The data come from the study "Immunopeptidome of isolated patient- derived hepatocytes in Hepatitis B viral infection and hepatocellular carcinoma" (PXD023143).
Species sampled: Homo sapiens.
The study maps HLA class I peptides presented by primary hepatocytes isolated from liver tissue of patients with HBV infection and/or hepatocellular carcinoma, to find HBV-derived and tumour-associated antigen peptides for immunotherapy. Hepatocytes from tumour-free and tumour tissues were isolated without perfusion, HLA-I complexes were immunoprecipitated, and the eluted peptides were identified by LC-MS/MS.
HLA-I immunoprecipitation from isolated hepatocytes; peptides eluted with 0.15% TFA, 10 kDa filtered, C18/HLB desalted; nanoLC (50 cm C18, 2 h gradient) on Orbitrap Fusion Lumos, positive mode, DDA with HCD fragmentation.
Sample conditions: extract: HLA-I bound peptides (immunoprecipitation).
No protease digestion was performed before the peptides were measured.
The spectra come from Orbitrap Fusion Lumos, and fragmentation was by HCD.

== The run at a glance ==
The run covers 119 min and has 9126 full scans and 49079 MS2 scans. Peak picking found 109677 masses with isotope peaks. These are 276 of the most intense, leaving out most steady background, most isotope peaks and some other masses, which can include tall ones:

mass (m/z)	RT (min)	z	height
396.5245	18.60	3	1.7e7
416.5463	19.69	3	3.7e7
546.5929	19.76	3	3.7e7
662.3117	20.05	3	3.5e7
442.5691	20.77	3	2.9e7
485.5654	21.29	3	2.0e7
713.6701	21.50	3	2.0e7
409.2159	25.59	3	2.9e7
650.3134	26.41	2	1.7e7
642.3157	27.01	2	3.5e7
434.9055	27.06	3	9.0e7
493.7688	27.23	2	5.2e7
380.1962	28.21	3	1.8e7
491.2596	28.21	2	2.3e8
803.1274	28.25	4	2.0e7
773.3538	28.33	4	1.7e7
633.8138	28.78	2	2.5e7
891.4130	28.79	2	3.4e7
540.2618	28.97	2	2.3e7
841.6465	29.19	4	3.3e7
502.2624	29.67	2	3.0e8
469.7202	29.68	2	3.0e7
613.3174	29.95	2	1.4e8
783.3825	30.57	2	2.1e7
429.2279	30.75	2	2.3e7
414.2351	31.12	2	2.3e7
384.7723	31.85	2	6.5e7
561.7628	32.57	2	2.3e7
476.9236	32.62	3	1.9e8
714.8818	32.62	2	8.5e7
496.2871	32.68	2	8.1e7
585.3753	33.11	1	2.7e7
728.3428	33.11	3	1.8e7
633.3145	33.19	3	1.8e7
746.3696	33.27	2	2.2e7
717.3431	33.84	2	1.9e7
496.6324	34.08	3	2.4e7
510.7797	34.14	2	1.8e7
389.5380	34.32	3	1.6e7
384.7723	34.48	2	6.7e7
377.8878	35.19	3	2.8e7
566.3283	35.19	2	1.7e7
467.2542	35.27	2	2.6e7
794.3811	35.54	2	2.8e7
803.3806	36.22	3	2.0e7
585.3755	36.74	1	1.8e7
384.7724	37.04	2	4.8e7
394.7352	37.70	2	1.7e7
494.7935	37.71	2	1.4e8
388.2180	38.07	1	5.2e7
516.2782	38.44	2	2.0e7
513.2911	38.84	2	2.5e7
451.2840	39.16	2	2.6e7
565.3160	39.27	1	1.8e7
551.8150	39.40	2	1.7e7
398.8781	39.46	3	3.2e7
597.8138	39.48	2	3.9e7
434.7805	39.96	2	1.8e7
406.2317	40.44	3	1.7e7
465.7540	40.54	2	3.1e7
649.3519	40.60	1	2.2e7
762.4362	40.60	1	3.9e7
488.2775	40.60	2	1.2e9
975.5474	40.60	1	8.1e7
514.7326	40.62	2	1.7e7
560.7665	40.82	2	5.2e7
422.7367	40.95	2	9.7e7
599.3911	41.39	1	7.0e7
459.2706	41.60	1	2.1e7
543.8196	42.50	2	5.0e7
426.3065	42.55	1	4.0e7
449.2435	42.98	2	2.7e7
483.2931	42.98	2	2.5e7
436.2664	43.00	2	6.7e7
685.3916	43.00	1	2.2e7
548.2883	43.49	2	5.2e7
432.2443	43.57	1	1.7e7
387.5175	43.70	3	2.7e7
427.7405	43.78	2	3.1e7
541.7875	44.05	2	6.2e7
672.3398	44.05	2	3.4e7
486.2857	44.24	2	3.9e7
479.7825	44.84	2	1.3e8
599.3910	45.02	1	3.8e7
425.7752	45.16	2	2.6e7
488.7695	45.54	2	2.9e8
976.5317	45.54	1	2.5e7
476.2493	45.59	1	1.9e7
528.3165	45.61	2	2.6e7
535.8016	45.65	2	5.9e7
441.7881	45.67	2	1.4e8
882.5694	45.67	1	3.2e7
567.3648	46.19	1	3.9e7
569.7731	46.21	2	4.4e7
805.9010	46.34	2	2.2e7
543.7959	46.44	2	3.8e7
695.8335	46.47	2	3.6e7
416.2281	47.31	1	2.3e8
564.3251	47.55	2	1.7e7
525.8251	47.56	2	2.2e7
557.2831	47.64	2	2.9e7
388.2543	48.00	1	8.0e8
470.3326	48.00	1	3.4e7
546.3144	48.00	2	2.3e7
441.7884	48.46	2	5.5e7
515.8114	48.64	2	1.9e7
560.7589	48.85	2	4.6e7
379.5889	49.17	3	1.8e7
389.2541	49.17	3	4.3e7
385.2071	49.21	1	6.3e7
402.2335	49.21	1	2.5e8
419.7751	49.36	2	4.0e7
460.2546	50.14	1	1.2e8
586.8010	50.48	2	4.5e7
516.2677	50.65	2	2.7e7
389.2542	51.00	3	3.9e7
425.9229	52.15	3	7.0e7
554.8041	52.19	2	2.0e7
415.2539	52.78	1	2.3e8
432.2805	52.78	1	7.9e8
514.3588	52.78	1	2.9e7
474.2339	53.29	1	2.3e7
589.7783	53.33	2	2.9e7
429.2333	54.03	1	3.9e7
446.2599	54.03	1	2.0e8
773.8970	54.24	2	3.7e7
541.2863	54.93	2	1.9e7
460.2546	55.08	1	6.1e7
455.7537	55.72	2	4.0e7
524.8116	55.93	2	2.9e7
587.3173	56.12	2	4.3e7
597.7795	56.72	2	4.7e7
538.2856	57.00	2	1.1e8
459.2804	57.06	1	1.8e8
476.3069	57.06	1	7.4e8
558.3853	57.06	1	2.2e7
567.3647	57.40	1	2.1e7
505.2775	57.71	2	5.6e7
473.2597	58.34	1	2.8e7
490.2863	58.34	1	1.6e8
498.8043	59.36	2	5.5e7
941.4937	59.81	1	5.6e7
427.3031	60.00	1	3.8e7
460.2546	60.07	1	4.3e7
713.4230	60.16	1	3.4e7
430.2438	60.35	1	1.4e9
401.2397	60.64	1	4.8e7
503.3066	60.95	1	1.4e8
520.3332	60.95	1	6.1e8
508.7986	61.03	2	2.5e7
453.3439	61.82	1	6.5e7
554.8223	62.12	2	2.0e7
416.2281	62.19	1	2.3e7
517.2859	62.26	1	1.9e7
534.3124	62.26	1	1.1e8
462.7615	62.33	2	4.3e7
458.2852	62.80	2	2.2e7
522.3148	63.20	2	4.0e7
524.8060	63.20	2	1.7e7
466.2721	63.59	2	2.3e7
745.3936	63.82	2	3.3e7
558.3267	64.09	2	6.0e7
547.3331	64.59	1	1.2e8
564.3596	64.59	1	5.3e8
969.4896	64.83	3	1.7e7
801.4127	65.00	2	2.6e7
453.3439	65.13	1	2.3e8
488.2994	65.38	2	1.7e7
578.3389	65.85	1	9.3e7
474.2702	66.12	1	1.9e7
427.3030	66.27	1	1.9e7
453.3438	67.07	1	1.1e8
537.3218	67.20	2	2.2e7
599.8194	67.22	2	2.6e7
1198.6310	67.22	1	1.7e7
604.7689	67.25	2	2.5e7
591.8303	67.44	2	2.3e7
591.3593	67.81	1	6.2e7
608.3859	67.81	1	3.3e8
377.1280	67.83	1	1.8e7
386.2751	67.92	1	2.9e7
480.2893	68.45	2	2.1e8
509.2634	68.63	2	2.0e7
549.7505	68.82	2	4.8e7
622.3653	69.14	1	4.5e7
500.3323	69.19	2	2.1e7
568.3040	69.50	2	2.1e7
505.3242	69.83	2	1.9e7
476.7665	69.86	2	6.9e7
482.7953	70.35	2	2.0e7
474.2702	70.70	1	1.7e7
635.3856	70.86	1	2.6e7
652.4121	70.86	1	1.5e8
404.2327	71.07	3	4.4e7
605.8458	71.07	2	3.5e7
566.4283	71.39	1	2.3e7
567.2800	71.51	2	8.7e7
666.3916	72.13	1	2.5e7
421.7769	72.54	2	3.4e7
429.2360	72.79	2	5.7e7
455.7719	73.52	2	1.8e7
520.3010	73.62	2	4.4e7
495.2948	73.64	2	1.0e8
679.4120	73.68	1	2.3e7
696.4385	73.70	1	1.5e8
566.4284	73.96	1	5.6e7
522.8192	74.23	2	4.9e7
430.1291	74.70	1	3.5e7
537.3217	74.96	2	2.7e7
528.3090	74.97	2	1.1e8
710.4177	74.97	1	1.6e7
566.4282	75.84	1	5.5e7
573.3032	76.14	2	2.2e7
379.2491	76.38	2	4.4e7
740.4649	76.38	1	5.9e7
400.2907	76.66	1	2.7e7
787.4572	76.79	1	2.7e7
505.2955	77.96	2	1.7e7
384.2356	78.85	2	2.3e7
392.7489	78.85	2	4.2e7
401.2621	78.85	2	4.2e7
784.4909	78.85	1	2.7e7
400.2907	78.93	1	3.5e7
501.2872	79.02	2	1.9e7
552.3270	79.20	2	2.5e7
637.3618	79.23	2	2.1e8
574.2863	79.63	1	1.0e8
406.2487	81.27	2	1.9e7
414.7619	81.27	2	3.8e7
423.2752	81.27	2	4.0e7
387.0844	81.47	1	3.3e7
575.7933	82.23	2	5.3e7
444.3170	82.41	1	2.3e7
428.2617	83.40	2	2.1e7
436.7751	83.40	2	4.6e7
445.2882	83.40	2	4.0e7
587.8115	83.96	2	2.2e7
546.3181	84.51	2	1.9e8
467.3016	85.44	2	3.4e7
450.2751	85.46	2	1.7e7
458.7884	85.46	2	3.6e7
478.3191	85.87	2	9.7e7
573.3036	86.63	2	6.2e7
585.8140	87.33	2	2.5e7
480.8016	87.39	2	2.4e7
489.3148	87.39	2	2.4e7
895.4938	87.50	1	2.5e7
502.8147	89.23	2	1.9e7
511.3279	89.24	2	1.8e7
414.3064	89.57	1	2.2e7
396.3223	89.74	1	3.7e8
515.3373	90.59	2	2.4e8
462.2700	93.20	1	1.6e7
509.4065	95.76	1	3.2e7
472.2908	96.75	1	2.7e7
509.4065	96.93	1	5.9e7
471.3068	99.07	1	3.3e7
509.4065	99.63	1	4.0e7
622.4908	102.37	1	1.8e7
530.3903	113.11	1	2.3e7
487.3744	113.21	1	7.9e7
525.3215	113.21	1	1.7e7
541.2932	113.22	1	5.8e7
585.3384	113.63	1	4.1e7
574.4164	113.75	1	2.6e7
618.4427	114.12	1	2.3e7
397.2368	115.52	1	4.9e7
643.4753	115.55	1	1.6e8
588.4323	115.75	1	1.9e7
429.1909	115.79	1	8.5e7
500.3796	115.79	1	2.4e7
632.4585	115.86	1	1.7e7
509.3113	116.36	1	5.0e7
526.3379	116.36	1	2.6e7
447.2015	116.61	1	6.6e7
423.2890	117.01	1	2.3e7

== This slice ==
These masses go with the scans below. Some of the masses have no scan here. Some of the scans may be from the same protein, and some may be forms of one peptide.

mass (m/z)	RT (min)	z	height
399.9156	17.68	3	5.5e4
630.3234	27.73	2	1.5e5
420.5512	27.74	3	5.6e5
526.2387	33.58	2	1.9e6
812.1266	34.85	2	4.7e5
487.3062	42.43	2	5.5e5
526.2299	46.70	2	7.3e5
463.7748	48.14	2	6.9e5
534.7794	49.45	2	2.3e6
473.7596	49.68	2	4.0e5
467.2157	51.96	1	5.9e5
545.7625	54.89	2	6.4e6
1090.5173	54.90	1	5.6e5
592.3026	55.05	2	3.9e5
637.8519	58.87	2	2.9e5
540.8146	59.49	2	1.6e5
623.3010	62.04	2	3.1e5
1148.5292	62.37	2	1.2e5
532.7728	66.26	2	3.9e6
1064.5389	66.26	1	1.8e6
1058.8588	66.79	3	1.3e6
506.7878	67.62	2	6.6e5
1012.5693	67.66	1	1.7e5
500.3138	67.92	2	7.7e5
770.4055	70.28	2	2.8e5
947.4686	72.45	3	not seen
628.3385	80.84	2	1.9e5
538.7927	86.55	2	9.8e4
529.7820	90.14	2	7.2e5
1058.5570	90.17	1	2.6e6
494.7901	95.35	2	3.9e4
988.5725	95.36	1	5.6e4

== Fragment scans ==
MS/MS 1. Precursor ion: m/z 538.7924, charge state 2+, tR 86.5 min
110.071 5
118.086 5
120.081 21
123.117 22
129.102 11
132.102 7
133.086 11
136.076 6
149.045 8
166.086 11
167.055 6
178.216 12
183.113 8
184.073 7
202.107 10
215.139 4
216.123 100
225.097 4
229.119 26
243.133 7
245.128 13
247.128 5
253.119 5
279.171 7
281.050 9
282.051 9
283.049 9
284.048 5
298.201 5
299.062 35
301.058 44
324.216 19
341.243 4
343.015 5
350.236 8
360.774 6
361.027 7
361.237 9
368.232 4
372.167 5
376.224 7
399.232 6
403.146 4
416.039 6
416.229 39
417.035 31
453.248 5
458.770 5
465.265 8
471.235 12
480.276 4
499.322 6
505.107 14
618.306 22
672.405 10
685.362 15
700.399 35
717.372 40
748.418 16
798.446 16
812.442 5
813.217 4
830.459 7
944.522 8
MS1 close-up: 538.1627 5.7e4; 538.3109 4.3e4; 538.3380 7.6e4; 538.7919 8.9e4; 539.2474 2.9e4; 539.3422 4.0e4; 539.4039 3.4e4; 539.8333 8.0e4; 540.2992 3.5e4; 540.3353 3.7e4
Matches:
1) SHFVFVIEV: 0.99
Peak assignments: 717.37: b6, 229.12: y2-H2O, 618.31: b5, 120.08: immonium F, 471.24: b4, 830.46: b7, 118.09: y1, 812.44: b7-H2O, 247.13: y2, 110.07: immonium H, 372.17: b3, 225.10: b2

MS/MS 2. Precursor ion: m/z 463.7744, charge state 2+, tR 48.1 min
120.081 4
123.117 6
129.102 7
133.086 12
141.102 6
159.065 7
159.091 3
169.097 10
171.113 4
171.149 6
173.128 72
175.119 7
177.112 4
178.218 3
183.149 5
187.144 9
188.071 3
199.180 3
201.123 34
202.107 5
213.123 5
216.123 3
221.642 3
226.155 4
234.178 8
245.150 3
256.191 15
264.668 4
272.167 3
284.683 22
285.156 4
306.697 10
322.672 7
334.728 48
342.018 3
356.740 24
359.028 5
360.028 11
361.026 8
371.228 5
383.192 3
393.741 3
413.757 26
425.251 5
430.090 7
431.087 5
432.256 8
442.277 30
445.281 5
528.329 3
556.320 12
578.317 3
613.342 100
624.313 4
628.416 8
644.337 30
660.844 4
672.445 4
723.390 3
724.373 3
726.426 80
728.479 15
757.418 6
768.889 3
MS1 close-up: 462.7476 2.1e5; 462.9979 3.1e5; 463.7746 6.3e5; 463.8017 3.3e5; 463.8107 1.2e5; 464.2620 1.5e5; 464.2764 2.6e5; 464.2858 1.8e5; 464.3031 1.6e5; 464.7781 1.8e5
Matches:
1) SLIGNPVAR: 0.99
Peak assignments: 613.34: y6, 726.43: y7, 173.13: a2, 201.12: b2, 442.28: y4, 556.32: y5, 175.12: y1, 371.23: b4, 425.25: y4-NH3, 285.16: IGN internal, 171.11: IG internal, 221.64: y4++

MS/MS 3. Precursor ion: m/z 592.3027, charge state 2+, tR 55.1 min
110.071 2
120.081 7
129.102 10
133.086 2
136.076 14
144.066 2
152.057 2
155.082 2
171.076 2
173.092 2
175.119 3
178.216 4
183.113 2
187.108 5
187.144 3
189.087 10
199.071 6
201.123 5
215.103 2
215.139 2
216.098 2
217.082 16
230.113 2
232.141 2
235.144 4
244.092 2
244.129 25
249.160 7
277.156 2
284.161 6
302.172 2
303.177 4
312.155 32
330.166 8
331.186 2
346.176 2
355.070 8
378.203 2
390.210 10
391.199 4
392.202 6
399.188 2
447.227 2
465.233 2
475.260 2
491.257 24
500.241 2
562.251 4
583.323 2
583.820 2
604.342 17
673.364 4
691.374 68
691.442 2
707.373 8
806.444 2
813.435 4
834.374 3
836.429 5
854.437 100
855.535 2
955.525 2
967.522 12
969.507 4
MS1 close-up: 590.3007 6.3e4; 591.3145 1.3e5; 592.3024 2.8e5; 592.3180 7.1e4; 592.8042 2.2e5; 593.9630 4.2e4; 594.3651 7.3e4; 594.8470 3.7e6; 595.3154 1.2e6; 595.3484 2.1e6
Matches:
1) DTIYSLTSAGR: 0.99
Peak assignments: 854.44: y8, 691.37: y7, 312.16: b3-H2O, 491.26: y5, 604.34: y6, 217.08: b2, 136.08: immonium Y, 967.52: y9, 189.09: a2, 390.21: y4, 330.17: b3, 249.16: IY-CO internal, 199.07: b2-H2O, 836.43: y8-H2O, 201.12: SL internal, 562.25: b5-H2O, 303.18: y3, 673.36: y7-H2O, 175.12: y1, 187.14: TI-CO internal, 277.16: IY internal, 302.17: a3, 183.11: SL-H2O internal, 216.10: SAG internal, 232.14: y2, 215.14: TI internal, 475.26: y9-H2O++, 465.23: TIYS internal, 378.20: TIY internal

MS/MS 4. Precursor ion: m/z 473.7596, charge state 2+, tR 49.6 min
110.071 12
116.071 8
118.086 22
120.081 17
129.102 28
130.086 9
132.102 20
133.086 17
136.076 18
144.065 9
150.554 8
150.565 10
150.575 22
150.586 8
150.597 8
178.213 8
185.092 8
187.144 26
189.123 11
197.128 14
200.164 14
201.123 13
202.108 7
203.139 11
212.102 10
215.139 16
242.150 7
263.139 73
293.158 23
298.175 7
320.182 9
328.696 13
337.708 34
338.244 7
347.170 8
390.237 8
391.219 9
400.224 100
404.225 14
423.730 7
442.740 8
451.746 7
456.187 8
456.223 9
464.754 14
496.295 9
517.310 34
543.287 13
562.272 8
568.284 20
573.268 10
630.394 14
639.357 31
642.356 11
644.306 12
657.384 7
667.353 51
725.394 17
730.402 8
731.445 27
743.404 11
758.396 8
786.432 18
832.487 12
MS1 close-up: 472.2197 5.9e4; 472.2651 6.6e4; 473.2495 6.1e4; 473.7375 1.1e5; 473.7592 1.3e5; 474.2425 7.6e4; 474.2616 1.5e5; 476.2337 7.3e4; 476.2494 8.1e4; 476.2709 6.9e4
Matches: unidentified
Several fragments fit a peptide of similar m/z: ITTLITAGR (2+, m/z 473.29): 215.14: b2, 404.23: y4, 517.31: y5, 630.39: y6, 731.45: y7, 832.49: y8

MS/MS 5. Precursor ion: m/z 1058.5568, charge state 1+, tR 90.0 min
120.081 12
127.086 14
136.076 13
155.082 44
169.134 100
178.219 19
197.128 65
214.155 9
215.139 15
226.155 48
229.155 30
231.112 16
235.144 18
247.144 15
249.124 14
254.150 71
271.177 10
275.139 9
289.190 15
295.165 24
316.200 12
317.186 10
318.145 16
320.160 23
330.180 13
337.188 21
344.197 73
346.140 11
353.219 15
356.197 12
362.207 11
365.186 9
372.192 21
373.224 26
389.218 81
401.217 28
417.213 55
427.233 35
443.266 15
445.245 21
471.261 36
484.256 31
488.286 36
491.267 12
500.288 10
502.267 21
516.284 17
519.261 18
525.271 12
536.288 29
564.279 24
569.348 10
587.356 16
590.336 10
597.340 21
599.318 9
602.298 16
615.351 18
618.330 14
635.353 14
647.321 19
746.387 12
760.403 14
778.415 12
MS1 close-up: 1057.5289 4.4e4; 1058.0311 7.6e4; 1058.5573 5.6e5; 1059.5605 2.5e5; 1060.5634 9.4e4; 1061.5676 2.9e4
Matches:
1) VYGPVFTLY: 0.90
Peak assignments: 389.22: a4, 417.21: b4, 488.29: a5, 295.17: y2, 320.16: b3, 235.14: a2, 516.28: b5, 136.08: immonium Y, 120.08: immonium F, 778.42: y7-H2O, 525.27: y4-H2O, 746.39: b7-H2O

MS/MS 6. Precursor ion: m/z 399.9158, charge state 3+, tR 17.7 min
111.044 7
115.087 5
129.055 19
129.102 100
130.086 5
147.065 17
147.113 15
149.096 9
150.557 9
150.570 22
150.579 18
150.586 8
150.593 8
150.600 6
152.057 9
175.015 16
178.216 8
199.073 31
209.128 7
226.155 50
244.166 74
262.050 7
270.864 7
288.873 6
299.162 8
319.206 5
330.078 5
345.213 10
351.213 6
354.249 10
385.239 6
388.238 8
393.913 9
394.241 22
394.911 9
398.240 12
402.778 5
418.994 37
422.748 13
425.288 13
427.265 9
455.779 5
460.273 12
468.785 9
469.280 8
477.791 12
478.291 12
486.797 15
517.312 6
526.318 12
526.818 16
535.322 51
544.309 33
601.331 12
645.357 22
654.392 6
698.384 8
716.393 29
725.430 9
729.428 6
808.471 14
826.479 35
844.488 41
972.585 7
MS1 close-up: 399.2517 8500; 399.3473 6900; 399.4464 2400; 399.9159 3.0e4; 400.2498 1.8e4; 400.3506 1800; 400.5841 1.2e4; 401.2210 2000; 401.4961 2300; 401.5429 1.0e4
Matches:
1) KPKKATGAATPK: 0.99
Peak assignments: 129.10: y1-H2O, 244.17: y2, 535.32: y11++, 226.16: b2, 844.49: y9, 826.48: y9-H2O, 544.31: y6, 716.39: y8, 645.36: y7, 394.24: parent-NH3+++, 526.82: b11++ isotope, 147.11: y1, 486.80: y10++, 425.29: PKKA internal, 422.75: y9++, 526.32: b11++, 478.29: b10++ isotope, 477.79: b10++, 398.24: y4-H2O, 345.21: y3, 354.25: b3, 468.79: b10-H2O++, 427.27: b9++, 393.91: parent-H2O+++, 698.38: y8-H2O, 469.28: y5-H2O, 972.59: y10, 209.13: b2-NH3, 517.31: b11-H2O++, 130.09: y1-NH3, 319.21: b6-NH3++

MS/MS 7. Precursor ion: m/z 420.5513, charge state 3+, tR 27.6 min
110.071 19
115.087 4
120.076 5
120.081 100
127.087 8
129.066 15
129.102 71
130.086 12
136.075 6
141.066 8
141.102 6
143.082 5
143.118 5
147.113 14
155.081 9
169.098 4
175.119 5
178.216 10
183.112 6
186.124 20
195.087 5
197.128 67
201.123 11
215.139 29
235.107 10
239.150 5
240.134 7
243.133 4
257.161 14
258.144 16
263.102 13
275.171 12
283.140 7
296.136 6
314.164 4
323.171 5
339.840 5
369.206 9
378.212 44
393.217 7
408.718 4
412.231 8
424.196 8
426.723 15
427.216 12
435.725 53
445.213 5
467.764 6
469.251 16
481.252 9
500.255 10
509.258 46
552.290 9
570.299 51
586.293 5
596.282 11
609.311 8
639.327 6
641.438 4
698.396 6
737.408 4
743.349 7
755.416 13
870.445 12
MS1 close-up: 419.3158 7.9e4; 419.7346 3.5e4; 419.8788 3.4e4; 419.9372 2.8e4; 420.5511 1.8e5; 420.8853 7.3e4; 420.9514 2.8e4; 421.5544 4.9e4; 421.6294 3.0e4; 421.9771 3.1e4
Matches:
1) ELFDGKTGHQK: 0.99
Peak assignments: 120.08: immonium F, 129.10: y1-H2O, 435.73: y8++, 570.30: y5, 509.26: y9++, 378.21: y7++, 215.14: a2, 186.12: GK internal, 110.07: immonium H, 469.25: y4, 258.14: y2-NH3, 426.72: y8-H2O++, 147.11: y1, 257.16: y2-H2O, 755.42: y7, 263.10: FD internal, 427.22: y8-NH3++, 130.09: y1-NH3, 275.17: y2, 870.45: y8, 500.26: y9-H2O++, 235.11: FD-CO internal, 369.21: y7-H2O++, 552.29: y5-H2O, 424.20: TGHQ internal, 412.23: y3, 698.40: y6, 296.14: TGH internal, 339.84: y9+++, 195.09: GH internal, 243.13: b2, 737.41: y7-H2O

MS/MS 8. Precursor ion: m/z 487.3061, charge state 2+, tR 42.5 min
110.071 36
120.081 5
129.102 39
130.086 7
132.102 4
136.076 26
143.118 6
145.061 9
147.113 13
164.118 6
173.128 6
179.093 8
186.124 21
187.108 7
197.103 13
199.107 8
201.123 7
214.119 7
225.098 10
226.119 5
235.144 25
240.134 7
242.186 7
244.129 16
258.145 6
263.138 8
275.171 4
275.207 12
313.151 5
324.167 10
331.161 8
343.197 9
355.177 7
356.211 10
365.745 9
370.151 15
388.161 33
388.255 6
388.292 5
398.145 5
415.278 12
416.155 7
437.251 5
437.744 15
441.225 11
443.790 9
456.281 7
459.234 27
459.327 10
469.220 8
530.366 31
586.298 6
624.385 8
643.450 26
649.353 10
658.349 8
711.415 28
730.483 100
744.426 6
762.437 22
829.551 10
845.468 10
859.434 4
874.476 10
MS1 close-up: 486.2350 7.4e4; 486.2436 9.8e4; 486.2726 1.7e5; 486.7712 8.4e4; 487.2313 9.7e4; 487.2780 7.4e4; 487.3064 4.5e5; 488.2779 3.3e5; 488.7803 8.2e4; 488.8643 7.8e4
Matches:
1) SGVSLAALKK: 0.99
Peak assignments: 730.48: y7, 129.10: y1-H2O, 530.37: y5, 643.45: y6, 244.13: b3, 147.11: y1, 275.21: y2, 415.28: y8++, 829.55: y8, 459.33: y4, 443.79: y9++, 145.06: b2, 365.75: y7++, 343.20: SLAA internal, 331.16: b4, 130.09: y1-NH3, 226.12: b3-H2O, 313.15: b4-H2O, 388.29: y3

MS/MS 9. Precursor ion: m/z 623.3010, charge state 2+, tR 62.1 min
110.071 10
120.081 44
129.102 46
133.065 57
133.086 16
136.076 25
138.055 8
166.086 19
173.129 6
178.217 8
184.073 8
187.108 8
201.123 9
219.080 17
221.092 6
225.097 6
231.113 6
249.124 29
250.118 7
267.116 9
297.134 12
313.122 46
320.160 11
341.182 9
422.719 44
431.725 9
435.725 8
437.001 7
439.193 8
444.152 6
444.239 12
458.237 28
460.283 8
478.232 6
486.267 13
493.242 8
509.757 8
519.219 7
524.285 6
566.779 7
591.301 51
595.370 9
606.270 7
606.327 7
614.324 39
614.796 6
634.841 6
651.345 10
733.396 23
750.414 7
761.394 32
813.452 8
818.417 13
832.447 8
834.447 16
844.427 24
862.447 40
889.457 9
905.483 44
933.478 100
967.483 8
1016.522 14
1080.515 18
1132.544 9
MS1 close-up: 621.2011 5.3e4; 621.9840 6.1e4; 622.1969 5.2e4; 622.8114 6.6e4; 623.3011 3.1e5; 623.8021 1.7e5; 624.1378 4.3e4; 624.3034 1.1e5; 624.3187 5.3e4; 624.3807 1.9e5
Matches:
1) RISEQFTAM[Oxidation]F: 0.99
Peak assignments: 933.48: b8, 591.30: parent-CH4SO++, 313.12: y2, 120.08: immonium F, 422.72: b7-H2O++, 905.48: a8, 862.45: b7, 614.32: b5, 761.39: b6, 249.12: y2-CH4SO, 458.24: b8-H2O++, 844.43: b7-H2O, 733.40: a6, 166.09: y1, 1080.52: b9, 219.08: AM[Oxidation] internal, 834.45: a7, 1016.52: b9-CH4SO, 486.27: b4, 320.16: y3-CH4SO, 431.73: b7++, 201.12: IS internal, 173.13: IS-CO internal

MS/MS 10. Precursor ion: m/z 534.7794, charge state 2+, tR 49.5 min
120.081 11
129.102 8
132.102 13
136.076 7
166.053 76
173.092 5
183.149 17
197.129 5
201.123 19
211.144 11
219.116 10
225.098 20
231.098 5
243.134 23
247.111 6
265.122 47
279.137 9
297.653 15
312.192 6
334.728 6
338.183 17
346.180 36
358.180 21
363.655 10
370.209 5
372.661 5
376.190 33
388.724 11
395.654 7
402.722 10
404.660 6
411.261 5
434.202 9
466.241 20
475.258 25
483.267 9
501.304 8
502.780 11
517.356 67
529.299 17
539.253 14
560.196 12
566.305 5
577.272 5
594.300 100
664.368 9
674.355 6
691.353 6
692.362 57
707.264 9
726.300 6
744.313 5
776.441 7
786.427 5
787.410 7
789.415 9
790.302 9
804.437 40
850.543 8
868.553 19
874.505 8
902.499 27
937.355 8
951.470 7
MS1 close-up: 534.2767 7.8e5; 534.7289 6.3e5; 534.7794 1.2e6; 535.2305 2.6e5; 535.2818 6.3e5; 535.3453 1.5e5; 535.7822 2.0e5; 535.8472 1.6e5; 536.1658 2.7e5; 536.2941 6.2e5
Matches:
1) SHLQQPLM[Oxidation]V: 0.99
Peak assignments: 594.30: b5, 265.12: y2, 804.44: b7, 346.18: b6++, 475.26: y4, 358.18: PLM[Oxidation] internal, 225.10: b2, 466.24: b4, 201.12: y2-CH4SO, 338.18: b3, 297.65: b5++, 502.78: parent-CH4SO++, 402.72: b7++, 951.47: b8, 787.41: b7-NH3, 776.44: a7, 691.35: b6, 247.11: y2-H2O, 786.43: b7-H2O, 566.31: a5, 577.27: b5-NH3, 411.26: y4-CH4SO, 370.21: LQQ internal
Apparently also in the isolation window: KSAEIYPIM[Oxidation] (2+, m/z 534.28): 166.05: y1, 279.14: y2, 376.19: y3, 529.30: b5, 539.25: y4, 692.36: b6, 789.42: b7, 902.50: b8

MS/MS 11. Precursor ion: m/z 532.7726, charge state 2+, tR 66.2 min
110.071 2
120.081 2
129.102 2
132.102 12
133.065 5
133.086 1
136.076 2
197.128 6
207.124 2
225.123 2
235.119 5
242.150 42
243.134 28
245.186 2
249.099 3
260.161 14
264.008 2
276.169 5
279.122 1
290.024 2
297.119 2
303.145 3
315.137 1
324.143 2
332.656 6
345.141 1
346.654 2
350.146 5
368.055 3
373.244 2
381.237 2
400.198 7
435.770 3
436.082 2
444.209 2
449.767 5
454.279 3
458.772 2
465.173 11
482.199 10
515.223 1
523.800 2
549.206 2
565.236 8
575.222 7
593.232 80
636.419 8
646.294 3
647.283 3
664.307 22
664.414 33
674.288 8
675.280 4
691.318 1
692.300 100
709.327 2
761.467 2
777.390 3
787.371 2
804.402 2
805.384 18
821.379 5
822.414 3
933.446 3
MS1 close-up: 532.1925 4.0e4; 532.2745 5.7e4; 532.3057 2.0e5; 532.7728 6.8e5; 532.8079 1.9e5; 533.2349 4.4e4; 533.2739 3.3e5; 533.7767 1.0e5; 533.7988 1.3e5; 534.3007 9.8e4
Matches:
1) [Gln->pyro-Glu]-QHTDQVIQL: 0.99
Peak assignments: 692.30: b6, 593.23: b5, 242.15: y2-H2O, 243.13: y2-NH3, 664.31: a6, 805.38: b7, 260.16: y2, 132.10: y1, 465.17: b4, 482.20: HTDQ internal, 565.24: a5, 674.29: b6-H2O, 575.22: b5-H2O, 350.15: b3, 675.28: b6-NH3, 249.10: b2, 933.45: b8, 777.39: a7, 346.65: b6++, 297.12: b5++, 373.24: y3, 444.21: TDQV internal, 787.37: b7-H2O, 110.07: immonium H, 345.14: TDQ internal
Apparently also in the isolation window: RPSLPLPHF (2+, m/z 532.31): 303.15: y2, 400.20: y3, 454.28: b4, 664.41: b6, 761.47: b7

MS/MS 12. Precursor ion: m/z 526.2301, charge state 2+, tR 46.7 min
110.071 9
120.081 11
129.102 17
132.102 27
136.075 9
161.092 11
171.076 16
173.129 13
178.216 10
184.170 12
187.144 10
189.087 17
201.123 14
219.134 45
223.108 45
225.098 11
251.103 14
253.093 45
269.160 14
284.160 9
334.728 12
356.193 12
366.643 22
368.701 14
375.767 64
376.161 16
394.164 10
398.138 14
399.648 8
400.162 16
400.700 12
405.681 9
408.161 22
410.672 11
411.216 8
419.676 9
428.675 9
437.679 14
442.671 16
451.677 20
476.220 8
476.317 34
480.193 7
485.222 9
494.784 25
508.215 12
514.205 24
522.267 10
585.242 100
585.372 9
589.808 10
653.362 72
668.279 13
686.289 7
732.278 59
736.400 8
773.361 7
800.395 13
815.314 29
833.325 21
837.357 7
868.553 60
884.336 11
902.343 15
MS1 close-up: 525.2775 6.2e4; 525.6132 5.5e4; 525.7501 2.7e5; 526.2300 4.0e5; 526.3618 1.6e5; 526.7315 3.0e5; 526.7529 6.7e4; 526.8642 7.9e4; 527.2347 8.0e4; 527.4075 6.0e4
Matches:
1) DHFNAM[Oxidation]TSL: 0.99
Peak assignments: 585.24: b5, 732.28: b6, 253.09: b2, 219.13: y2, 815.31: b7-H2O, 132.10: y1, 514.21: b4, 366.64: b6++, 408.16: b7-H2O++, 833.33: b7, 451.68: b8-H2O++, 400.16: b3, 902.34: b8-H2O, 201.12: y2-H2O, 668.28: b6-CH4SO, 225.10: a2, 120.08: immonium F, 110.07: immonium H, 480.19: FNAM[Oxidation] internal
Apparently also in the isolation window: SYM[Oxidation]PTVSHL (2+, m/z 525.75): 251.10: b2, 269.16: y2, 356.19: y3, 398.14: b3, 653.36: y6, 800.40: y7

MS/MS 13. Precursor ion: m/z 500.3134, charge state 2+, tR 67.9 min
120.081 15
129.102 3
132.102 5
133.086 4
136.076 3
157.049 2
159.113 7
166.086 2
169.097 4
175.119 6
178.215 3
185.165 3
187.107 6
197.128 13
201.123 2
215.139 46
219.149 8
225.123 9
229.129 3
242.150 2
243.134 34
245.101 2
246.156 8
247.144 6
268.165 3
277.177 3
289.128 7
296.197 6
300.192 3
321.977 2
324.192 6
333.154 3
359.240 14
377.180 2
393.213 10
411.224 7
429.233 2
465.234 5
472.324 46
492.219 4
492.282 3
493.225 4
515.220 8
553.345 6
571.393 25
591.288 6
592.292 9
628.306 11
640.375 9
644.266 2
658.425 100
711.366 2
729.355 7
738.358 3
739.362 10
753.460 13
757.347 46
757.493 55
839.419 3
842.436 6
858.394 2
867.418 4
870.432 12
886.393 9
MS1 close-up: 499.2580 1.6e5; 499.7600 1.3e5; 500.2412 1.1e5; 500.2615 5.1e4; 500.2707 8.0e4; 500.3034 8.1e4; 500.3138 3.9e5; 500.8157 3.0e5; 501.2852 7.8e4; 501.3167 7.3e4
Matches:
1) ELVSVLIAR: 0.99
Peak assignments: 658.43: y6, 757.49: y7, 215.14: a2, 472.32: y4, 243.13: b2, 571.39: y5, 359.24: y3, 225.12: b2-H2O, 246.16: y2, 159.11: VS-CO internal, 411.22: b4-H2O, 187.11: VS internal, 324.19: b3-H2O, 175.12: y1, 169.10: VS-H2O internal, 300.19: LVS internal, 229.13: y2-NH3, 429.23: b4

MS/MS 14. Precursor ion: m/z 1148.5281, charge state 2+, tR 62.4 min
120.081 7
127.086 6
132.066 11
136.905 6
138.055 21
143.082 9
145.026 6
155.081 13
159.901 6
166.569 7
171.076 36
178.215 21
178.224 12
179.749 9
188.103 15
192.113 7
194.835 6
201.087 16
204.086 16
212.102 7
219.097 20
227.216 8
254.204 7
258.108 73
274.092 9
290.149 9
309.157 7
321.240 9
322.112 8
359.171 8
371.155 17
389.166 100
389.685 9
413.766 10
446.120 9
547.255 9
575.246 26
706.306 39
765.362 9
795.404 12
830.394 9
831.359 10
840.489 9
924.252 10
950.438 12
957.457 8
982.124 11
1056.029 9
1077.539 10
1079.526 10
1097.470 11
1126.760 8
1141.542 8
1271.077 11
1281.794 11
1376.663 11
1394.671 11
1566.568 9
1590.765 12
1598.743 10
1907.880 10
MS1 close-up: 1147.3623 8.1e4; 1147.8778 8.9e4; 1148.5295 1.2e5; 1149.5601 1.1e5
Matches: no reliable match

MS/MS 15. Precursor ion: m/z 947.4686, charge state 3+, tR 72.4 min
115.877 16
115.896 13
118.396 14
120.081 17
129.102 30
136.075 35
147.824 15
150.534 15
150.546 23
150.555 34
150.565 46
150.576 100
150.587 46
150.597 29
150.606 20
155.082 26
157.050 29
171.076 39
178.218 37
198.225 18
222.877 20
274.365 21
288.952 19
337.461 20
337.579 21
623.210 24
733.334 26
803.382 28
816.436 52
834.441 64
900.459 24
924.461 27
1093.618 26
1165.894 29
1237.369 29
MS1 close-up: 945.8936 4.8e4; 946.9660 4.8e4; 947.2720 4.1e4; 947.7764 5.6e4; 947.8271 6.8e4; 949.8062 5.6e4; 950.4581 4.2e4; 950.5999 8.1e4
Matches: none found

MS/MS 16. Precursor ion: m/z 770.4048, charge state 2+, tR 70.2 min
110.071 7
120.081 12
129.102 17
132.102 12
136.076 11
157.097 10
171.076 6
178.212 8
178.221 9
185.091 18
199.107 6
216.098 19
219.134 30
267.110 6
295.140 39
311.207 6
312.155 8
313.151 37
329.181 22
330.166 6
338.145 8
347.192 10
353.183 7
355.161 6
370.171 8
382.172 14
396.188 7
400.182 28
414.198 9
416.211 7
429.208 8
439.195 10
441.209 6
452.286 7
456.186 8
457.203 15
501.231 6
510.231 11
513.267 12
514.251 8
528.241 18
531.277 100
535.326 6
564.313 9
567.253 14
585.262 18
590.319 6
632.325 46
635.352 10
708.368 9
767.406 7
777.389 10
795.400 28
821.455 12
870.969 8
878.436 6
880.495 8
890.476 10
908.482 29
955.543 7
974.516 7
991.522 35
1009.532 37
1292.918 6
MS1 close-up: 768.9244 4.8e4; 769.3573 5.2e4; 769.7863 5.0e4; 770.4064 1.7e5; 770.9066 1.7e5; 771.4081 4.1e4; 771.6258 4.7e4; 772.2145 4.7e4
Matches:
1) SPSGGAAGPLLTPSQSL: 0.95
Peak assignments: 531.28: y5, 632.33: y6, 295.14: PSQ-H2O internal, 1009.53: b12, 313.15: PSQ internal, 991.52: b12-H2O, 219.13: y2, 908.48: b11, 795.40: b10, 400.18: PSQS internal, 329.18: y3-H2O, 216.10: SQ internal, 585.26: b8, 528.24: b7, 185.09: b2, 457.20: b6, 567.25: b8-H2O, 132.10: y1, 513.27: y5-H2O, 510.23: b7-H2O, 777.39: b10-H2O, 347.19: y3, 439.20: b6-H2O, 157.10: a2, 890.48: b11-H2O, 414.20: TPSQ internal, 514.25: y5-NH3, 370.17: PSGGA internal, 429.21: a6, 767.41: a10, 955.54: y9, 416.21: y4-H2O, 441.21: PSGGAA internal, 199.11: TP internal, 330.17: y3-NH3

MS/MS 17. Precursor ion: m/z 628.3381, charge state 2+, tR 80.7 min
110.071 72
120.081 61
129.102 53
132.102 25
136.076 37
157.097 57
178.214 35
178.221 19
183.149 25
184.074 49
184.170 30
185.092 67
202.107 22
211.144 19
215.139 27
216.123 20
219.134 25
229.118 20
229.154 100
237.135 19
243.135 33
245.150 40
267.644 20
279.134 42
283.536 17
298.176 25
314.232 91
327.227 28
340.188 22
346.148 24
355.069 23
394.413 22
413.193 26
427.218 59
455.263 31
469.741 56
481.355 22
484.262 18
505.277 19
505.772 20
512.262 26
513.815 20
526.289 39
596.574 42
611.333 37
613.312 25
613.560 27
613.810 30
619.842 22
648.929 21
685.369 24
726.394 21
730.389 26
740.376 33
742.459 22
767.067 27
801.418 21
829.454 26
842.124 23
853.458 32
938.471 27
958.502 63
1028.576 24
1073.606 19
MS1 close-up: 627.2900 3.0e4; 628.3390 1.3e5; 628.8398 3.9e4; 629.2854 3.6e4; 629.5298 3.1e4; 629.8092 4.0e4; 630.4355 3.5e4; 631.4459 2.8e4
Matches:
1) SPLEVFQHVSL: 0.99
Peak assignments: 110.07: immonium H, 185.09: b2, 958.50: y8, 120.08: immonium F, 427.22: b4, 157.10: a2, 469.74: b8++, 526.29: b5, 455.26: y4, 938.47: b8, 730.39: y6, 829.45: y7, 413.19: FQH internal, 512.26: VFQH internal, 219.13: y2, 298.18: b3, 132.10: y1, 340.19: PLE internal, 801.42: b7

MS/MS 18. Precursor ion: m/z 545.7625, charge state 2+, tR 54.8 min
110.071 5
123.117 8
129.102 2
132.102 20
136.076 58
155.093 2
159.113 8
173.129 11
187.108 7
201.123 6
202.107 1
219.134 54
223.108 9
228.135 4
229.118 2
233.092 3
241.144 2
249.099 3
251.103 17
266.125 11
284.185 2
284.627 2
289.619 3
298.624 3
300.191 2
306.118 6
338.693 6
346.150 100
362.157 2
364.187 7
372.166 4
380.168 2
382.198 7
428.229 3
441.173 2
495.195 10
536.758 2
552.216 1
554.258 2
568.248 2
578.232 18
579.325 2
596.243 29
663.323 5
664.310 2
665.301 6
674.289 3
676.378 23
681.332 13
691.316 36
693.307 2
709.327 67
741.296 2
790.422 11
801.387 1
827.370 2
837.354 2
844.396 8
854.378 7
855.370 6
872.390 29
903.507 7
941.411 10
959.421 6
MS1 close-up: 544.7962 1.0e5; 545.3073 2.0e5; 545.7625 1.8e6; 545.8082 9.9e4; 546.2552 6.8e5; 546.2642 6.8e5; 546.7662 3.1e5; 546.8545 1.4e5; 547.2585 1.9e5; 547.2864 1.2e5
Matches:
1) HQNDTIYSL: 0.99
Peak assignments: 709.33: b6, 136.08: immonium Y, 219.13: y2, 691.32: b6-H2O, 596.24: b5, 872.39: b7, 132.10: y1, 578.23: b5-H2O, 251.10: YS internal, 681.33: a6, 266.13: b2, 495.20: b4, 941.41: b8-H2O, 223.11: YS-CO internal, 844.40: a7, 364.19: y3-H2O, 382.20: y3, 854.38: b7-H2O, 201.12: y2-H2O, 855.37: b7-NH3, 959.42: b8, 110.07: immonium H, 233.09: YS-H2O internal, 298.62: b5++, 289.62: b5-H2O++, 249.10: b2-NH3, 380.17: b3, 536.76: parent-H2O++, 568.25: a5, 362.16: b3-H2O
Apparently also in the isolation window: SVINPGAIYR (2+, m/z 545.31): 187.11: b2, 300.19: b3, 579.33: y5, 676.38: y6, 790.42: y7, 903.51: y8

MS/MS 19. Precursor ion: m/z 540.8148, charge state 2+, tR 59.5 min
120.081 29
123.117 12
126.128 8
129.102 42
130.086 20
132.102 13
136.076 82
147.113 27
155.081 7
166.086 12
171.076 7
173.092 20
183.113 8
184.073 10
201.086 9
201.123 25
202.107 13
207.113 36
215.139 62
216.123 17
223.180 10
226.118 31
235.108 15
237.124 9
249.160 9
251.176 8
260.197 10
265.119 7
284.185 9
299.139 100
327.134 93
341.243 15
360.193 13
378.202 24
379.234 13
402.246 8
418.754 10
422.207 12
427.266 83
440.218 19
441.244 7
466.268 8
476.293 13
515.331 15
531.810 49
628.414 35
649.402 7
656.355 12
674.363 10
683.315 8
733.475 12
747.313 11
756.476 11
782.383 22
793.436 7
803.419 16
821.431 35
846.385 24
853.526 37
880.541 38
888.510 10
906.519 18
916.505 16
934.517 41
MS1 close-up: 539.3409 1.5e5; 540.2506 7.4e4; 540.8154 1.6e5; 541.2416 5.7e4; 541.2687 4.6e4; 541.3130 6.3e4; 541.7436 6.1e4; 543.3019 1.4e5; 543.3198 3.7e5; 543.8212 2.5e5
Matches:
1) EAFVRAFLK: 0.99
Peak assignments: 531.81: parent-H2O++, 129.10: y1-H2O, 934.52: b8, 880.54: y7, 821.43: b7, 120.08: immonium F, 147.11: y1, 130.09: y1-NH3, 173.09: a2, 906.52: a8, 916.51: b8-H2O, 803.42: b7-H2O, 476.29: y8++, 733.48: y6, 656.36: b6-H2O, 674.36: b6, 260.20: y2, 201.09: b2, 793.44: a7

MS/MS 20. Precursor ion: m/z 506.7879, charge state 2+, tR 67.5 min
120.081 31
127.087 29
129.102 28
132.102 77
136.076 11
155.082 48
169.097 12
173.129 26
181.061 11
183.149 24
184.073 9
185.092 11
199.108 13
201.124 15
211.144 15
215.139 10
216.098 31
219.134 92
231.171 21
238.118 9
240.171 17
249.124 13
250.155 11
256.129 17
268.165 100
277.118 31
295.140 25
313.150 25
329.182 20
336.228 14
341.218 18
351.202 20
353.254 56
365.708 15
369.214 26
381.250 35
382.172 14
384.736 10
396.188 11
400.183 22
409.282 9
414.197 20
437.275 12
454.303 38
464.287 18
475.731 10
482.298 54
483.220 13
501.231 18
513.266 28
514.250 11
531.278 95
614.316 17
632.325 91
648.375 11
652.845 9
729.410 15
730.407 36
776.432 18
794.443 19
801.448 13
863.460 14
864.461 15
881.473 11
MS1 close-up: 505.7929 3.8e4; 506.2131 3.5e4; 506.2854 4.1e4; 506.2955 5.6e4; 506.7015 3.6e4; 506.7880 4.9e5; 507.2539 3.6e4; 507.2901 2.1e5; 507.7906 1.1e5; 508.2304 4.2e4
Compared with scan 16, the neutral mass is about 527.23 Da lighter. Shared peaks include scan 16's y1, y2, y5 and y6. Shifted by that mass: scan 16's b10 to 268.17 (b3 here), b11 to 381.25 (b4 here), b12 to 482.30 (b5 here).
Matches:
1) GPLLTPSQSL: 0.99
Peak assignments: 268.17: b3, 531.28: y5, 219.13: y2, 632.33: y6, 132.10: y1, 353.25: a4, 482.30: b5, 155.08: b2, 454.30: a5, 381.25: b4, 216.10: SQ internal, 127.09: a2, 513.27: y5-H2O, 313.15: PSQ internal, 295.14: PSQ-H2O internal, 183.15: PL-CO internal, 400.18: PSQS internal, 414.20: TPSQ internal, 329.18: y3-H2O, 794.44: b8, 776.43: b8-H2O, 464.29: b5-H2O, 240.17: a3, 614.32: y6-H2O, 211.14: PL internal, 201.12: y2-H2O, 864.46: b9-H2O isotope, 863.46: b9-H2O, 199.11: TP internal, 881.47: b9, 250.16: b3-H2O, 185.09: PS internal, 648.38: b7-H2O, 514.25: y5-NH3, 215.14: LT internal

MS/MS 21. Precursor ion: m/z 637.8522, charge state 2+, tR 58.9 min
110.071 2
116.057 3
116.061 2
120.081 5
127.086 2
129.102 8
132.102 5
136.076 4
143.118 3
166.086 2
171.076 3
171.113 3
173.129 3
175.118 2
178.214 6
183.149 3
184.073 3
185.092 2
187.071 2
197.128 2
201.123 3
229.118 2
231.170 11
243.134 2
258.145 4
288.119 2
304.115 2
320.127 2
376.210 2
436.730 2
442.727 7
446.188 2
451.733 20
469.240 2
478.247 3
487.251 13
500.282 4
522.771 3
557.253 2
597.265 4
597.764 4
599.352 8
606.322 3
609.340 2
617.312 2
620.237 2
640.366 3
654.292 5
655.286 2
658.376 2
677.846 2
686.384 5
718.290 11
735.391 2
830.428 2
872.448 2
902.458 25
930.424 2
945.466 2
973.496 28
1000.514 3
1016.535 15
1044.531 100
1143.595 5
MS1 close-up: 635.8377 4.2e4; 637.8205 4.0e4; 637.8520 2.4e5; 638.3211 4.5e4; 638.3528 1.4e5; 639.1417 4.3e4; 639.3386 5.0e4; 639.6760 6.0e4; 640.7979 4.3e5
Matches:
1) TRIEVSTDAAVL: 0.99
Peak assignments: 1044.53: b10, 973.50: b9, 902.46: b8, 451.73: b8++, 1016.54: a10, 487.25: b9++, 231.17: y2, 599.35: b5, 442.73: b8-H2O++, 132.10: y1, 686.38: b6, 1143.60: b11, 500.28: b4, 201.12: EV-CO internal, 478.25: b9-H2O++, 522.77: b10++, 171.11: AV internal, 143.12: AV-CO internal, 243.13: IE internal, 288.12: TDA internal, 187.07: DA internal, 304.12: STD internal, 229.12: EV internal

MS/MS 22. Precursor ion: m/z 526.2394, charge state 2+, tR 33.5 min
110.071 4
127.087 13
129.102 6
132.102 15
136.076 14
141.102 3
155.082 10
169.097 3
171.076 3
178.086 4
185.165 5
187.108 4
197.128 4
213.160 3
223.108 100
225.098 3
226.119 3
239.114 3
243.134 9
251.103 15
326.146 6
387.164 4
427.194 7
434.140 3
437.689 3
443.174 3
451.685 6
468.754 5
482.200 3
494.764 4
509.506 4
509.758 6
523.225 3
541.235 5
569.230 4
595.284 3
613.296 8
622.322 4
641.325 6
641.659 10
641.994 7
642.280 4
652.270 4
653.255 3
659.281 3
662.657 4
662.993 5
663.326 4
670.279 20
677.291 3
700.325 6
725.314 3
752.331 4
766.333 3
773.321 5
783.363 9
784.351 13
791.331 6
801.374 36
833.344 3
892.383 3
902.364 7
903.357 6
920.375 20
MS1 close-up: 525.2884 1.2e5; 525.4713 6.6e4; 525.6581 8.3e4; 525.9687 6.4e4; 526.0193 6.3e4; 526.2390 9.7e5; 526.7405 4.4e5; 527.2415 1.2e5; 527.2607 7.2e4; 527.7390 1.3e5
Matches:
1) SYTSHTNEI: 0.99
Peak assignments: 223.11: a2, 801.37: y7, 920.38: b8, 132.10: y1, 251.10: b2, 136.08: immonium Y, 784.35: y7-NH3, 783.36: y7-H2O, 243.13: y2-H2O, 613.30: y5, 902.36: b8-H2O, 427.19: TSHT internal, 700.33: y6, 791.33: b7, 451.69: b8-H2O++, 326.15: TSH internal, 903.36: b8-NH3, 773.32: b7-H2O, 110.07: immonium H, 387.16: b7-H2O++, 482.20: HTNE internal, 595.28: y5-H2O, 677.29: b6, 659.28: b6-H2O, 225.10: SH internal, 892.38: a8, 239.11: HT internal

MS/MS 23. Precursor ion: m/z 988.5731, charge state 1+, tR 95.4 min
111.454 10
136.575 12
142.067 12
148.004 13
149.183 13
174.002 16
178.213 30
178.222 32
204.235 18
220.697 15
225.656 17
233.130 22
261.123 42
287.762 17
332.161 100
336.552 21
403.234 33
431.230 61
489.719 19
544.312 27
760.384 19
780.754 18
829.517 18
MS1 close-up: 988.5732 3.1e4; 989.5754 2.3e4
Matches:
1) PYAVLLEAL: 0.95
Peak assignments: 332.16: b3, 431.23: b4, 261.12: b2, 403.23: a4, 544.31: b5, 233.13: a2

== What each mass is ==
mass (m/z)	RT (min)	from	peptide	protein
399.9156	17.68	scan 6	KPKKATGAATPK	H1-4
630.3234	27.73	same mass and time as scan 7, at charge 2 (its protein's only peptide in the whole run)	ELFDGKTGHQK	MYOM1 (rests on one peptide)
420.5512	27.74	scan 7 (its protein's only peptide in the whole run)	ELFDGKTGHQK	MYOM1 (rests on one peptide)
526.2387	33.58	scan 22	SYTSHTNEI	C7
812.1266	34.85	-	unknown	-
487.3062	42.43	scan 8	SGVSLAALKK	H1-4 (or a close relative)
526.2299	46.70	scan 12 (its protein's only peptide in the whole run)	DHFNAM[Oxidation]TSL	VPS13A (rests on one peptide)
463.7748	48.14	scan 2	SLIGNPVAR	C7
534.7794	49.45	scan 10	SHLQQPLM[Oxidation]V	KLF3
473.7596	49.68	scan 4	unknown	-
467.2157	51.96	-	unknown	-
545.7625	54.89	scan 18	HQNDTIYSL	CYP4A11
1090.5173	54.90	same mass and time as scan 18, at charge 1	HQNDTIYSL	CYP4A11
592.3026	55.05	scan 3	DTIYSLTSAGR	CYP4A11 (or a close relative)
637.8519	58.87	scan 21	TRIEVSTDAAVL	SPATS2L
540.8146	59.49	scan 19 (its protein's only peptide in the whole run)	EAFVRAFLK	POP4 (rests on one peptide)
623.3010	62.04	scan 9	RISEQFTAM[Oxidation]F	TUBB (or a close relative)
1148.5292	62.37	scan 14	unknown	-
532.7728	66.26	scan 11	[Gln->pyro-Glu]-QHTDQVIQL	CYP4A11 (or a close relative)
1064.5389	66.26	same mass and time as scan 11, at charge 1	[Gln->pyro-Glu]-QHTDQVIQL	CYP4A11 (or a close relative)
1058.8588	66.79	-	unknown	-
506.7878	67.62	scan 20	GPLLTPSQSL	KCTD12
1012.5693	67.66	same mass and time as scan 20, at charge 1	GPLLTPSQSL	KCTD12
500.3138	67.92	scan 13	ELVSVLIAR	ANKHD1
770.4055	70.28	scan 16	SPSGGAAGPLLTPSQSL	KCTD12
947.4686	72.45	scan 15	unknown	-
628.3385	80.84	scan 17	SPLEVFQHVSL	CYP4A11 (or a close relative)
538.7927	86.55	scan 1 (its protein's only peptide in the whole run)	SHFVFVIEV	NCF4 (rests on one peptide)
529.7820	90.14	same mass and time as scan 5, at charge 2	VYGPVFTLY	CYP2C9
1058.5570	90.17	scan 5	VYGPVFTLY	CYP2C9
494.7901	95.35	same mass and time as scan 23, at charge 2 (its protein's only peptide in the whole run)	PYAVLLEAL	COPS7A (rests on one peptide)
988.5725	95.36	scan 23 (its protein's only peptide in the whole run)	PYAVLLEAL	COPS7A (rests on one peptide)

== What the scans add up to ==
- Scans 2 and 22: 2 peptides of Complement component C7 (C7, P10643). These scans cover residues 234-242 and 604-612 of its 843 residues.
- Scans 3, 11, 17 and 18: 4 peptides of Cytochrome P450 4A11 (CYP4A11, Q02928). These scans cover residues 181-191, 237-250 and 261-269 of its 519 residues. 3 of the peptides could also come from a close relative.
- Scans 6 and 8: 2 peptides of Histone H1.4 (H1-4, P10412). These scans cover residues 55-64 and 137-148 of its 219 residues. 1 of the peptides could also come from a close relative.
- Scans 16 and 20: 2 peptides of BTB/POZ domain-containing protein KCTD12 (KCTD12, Q96CX2). These scans cover residues 185-201 of its 325 residues.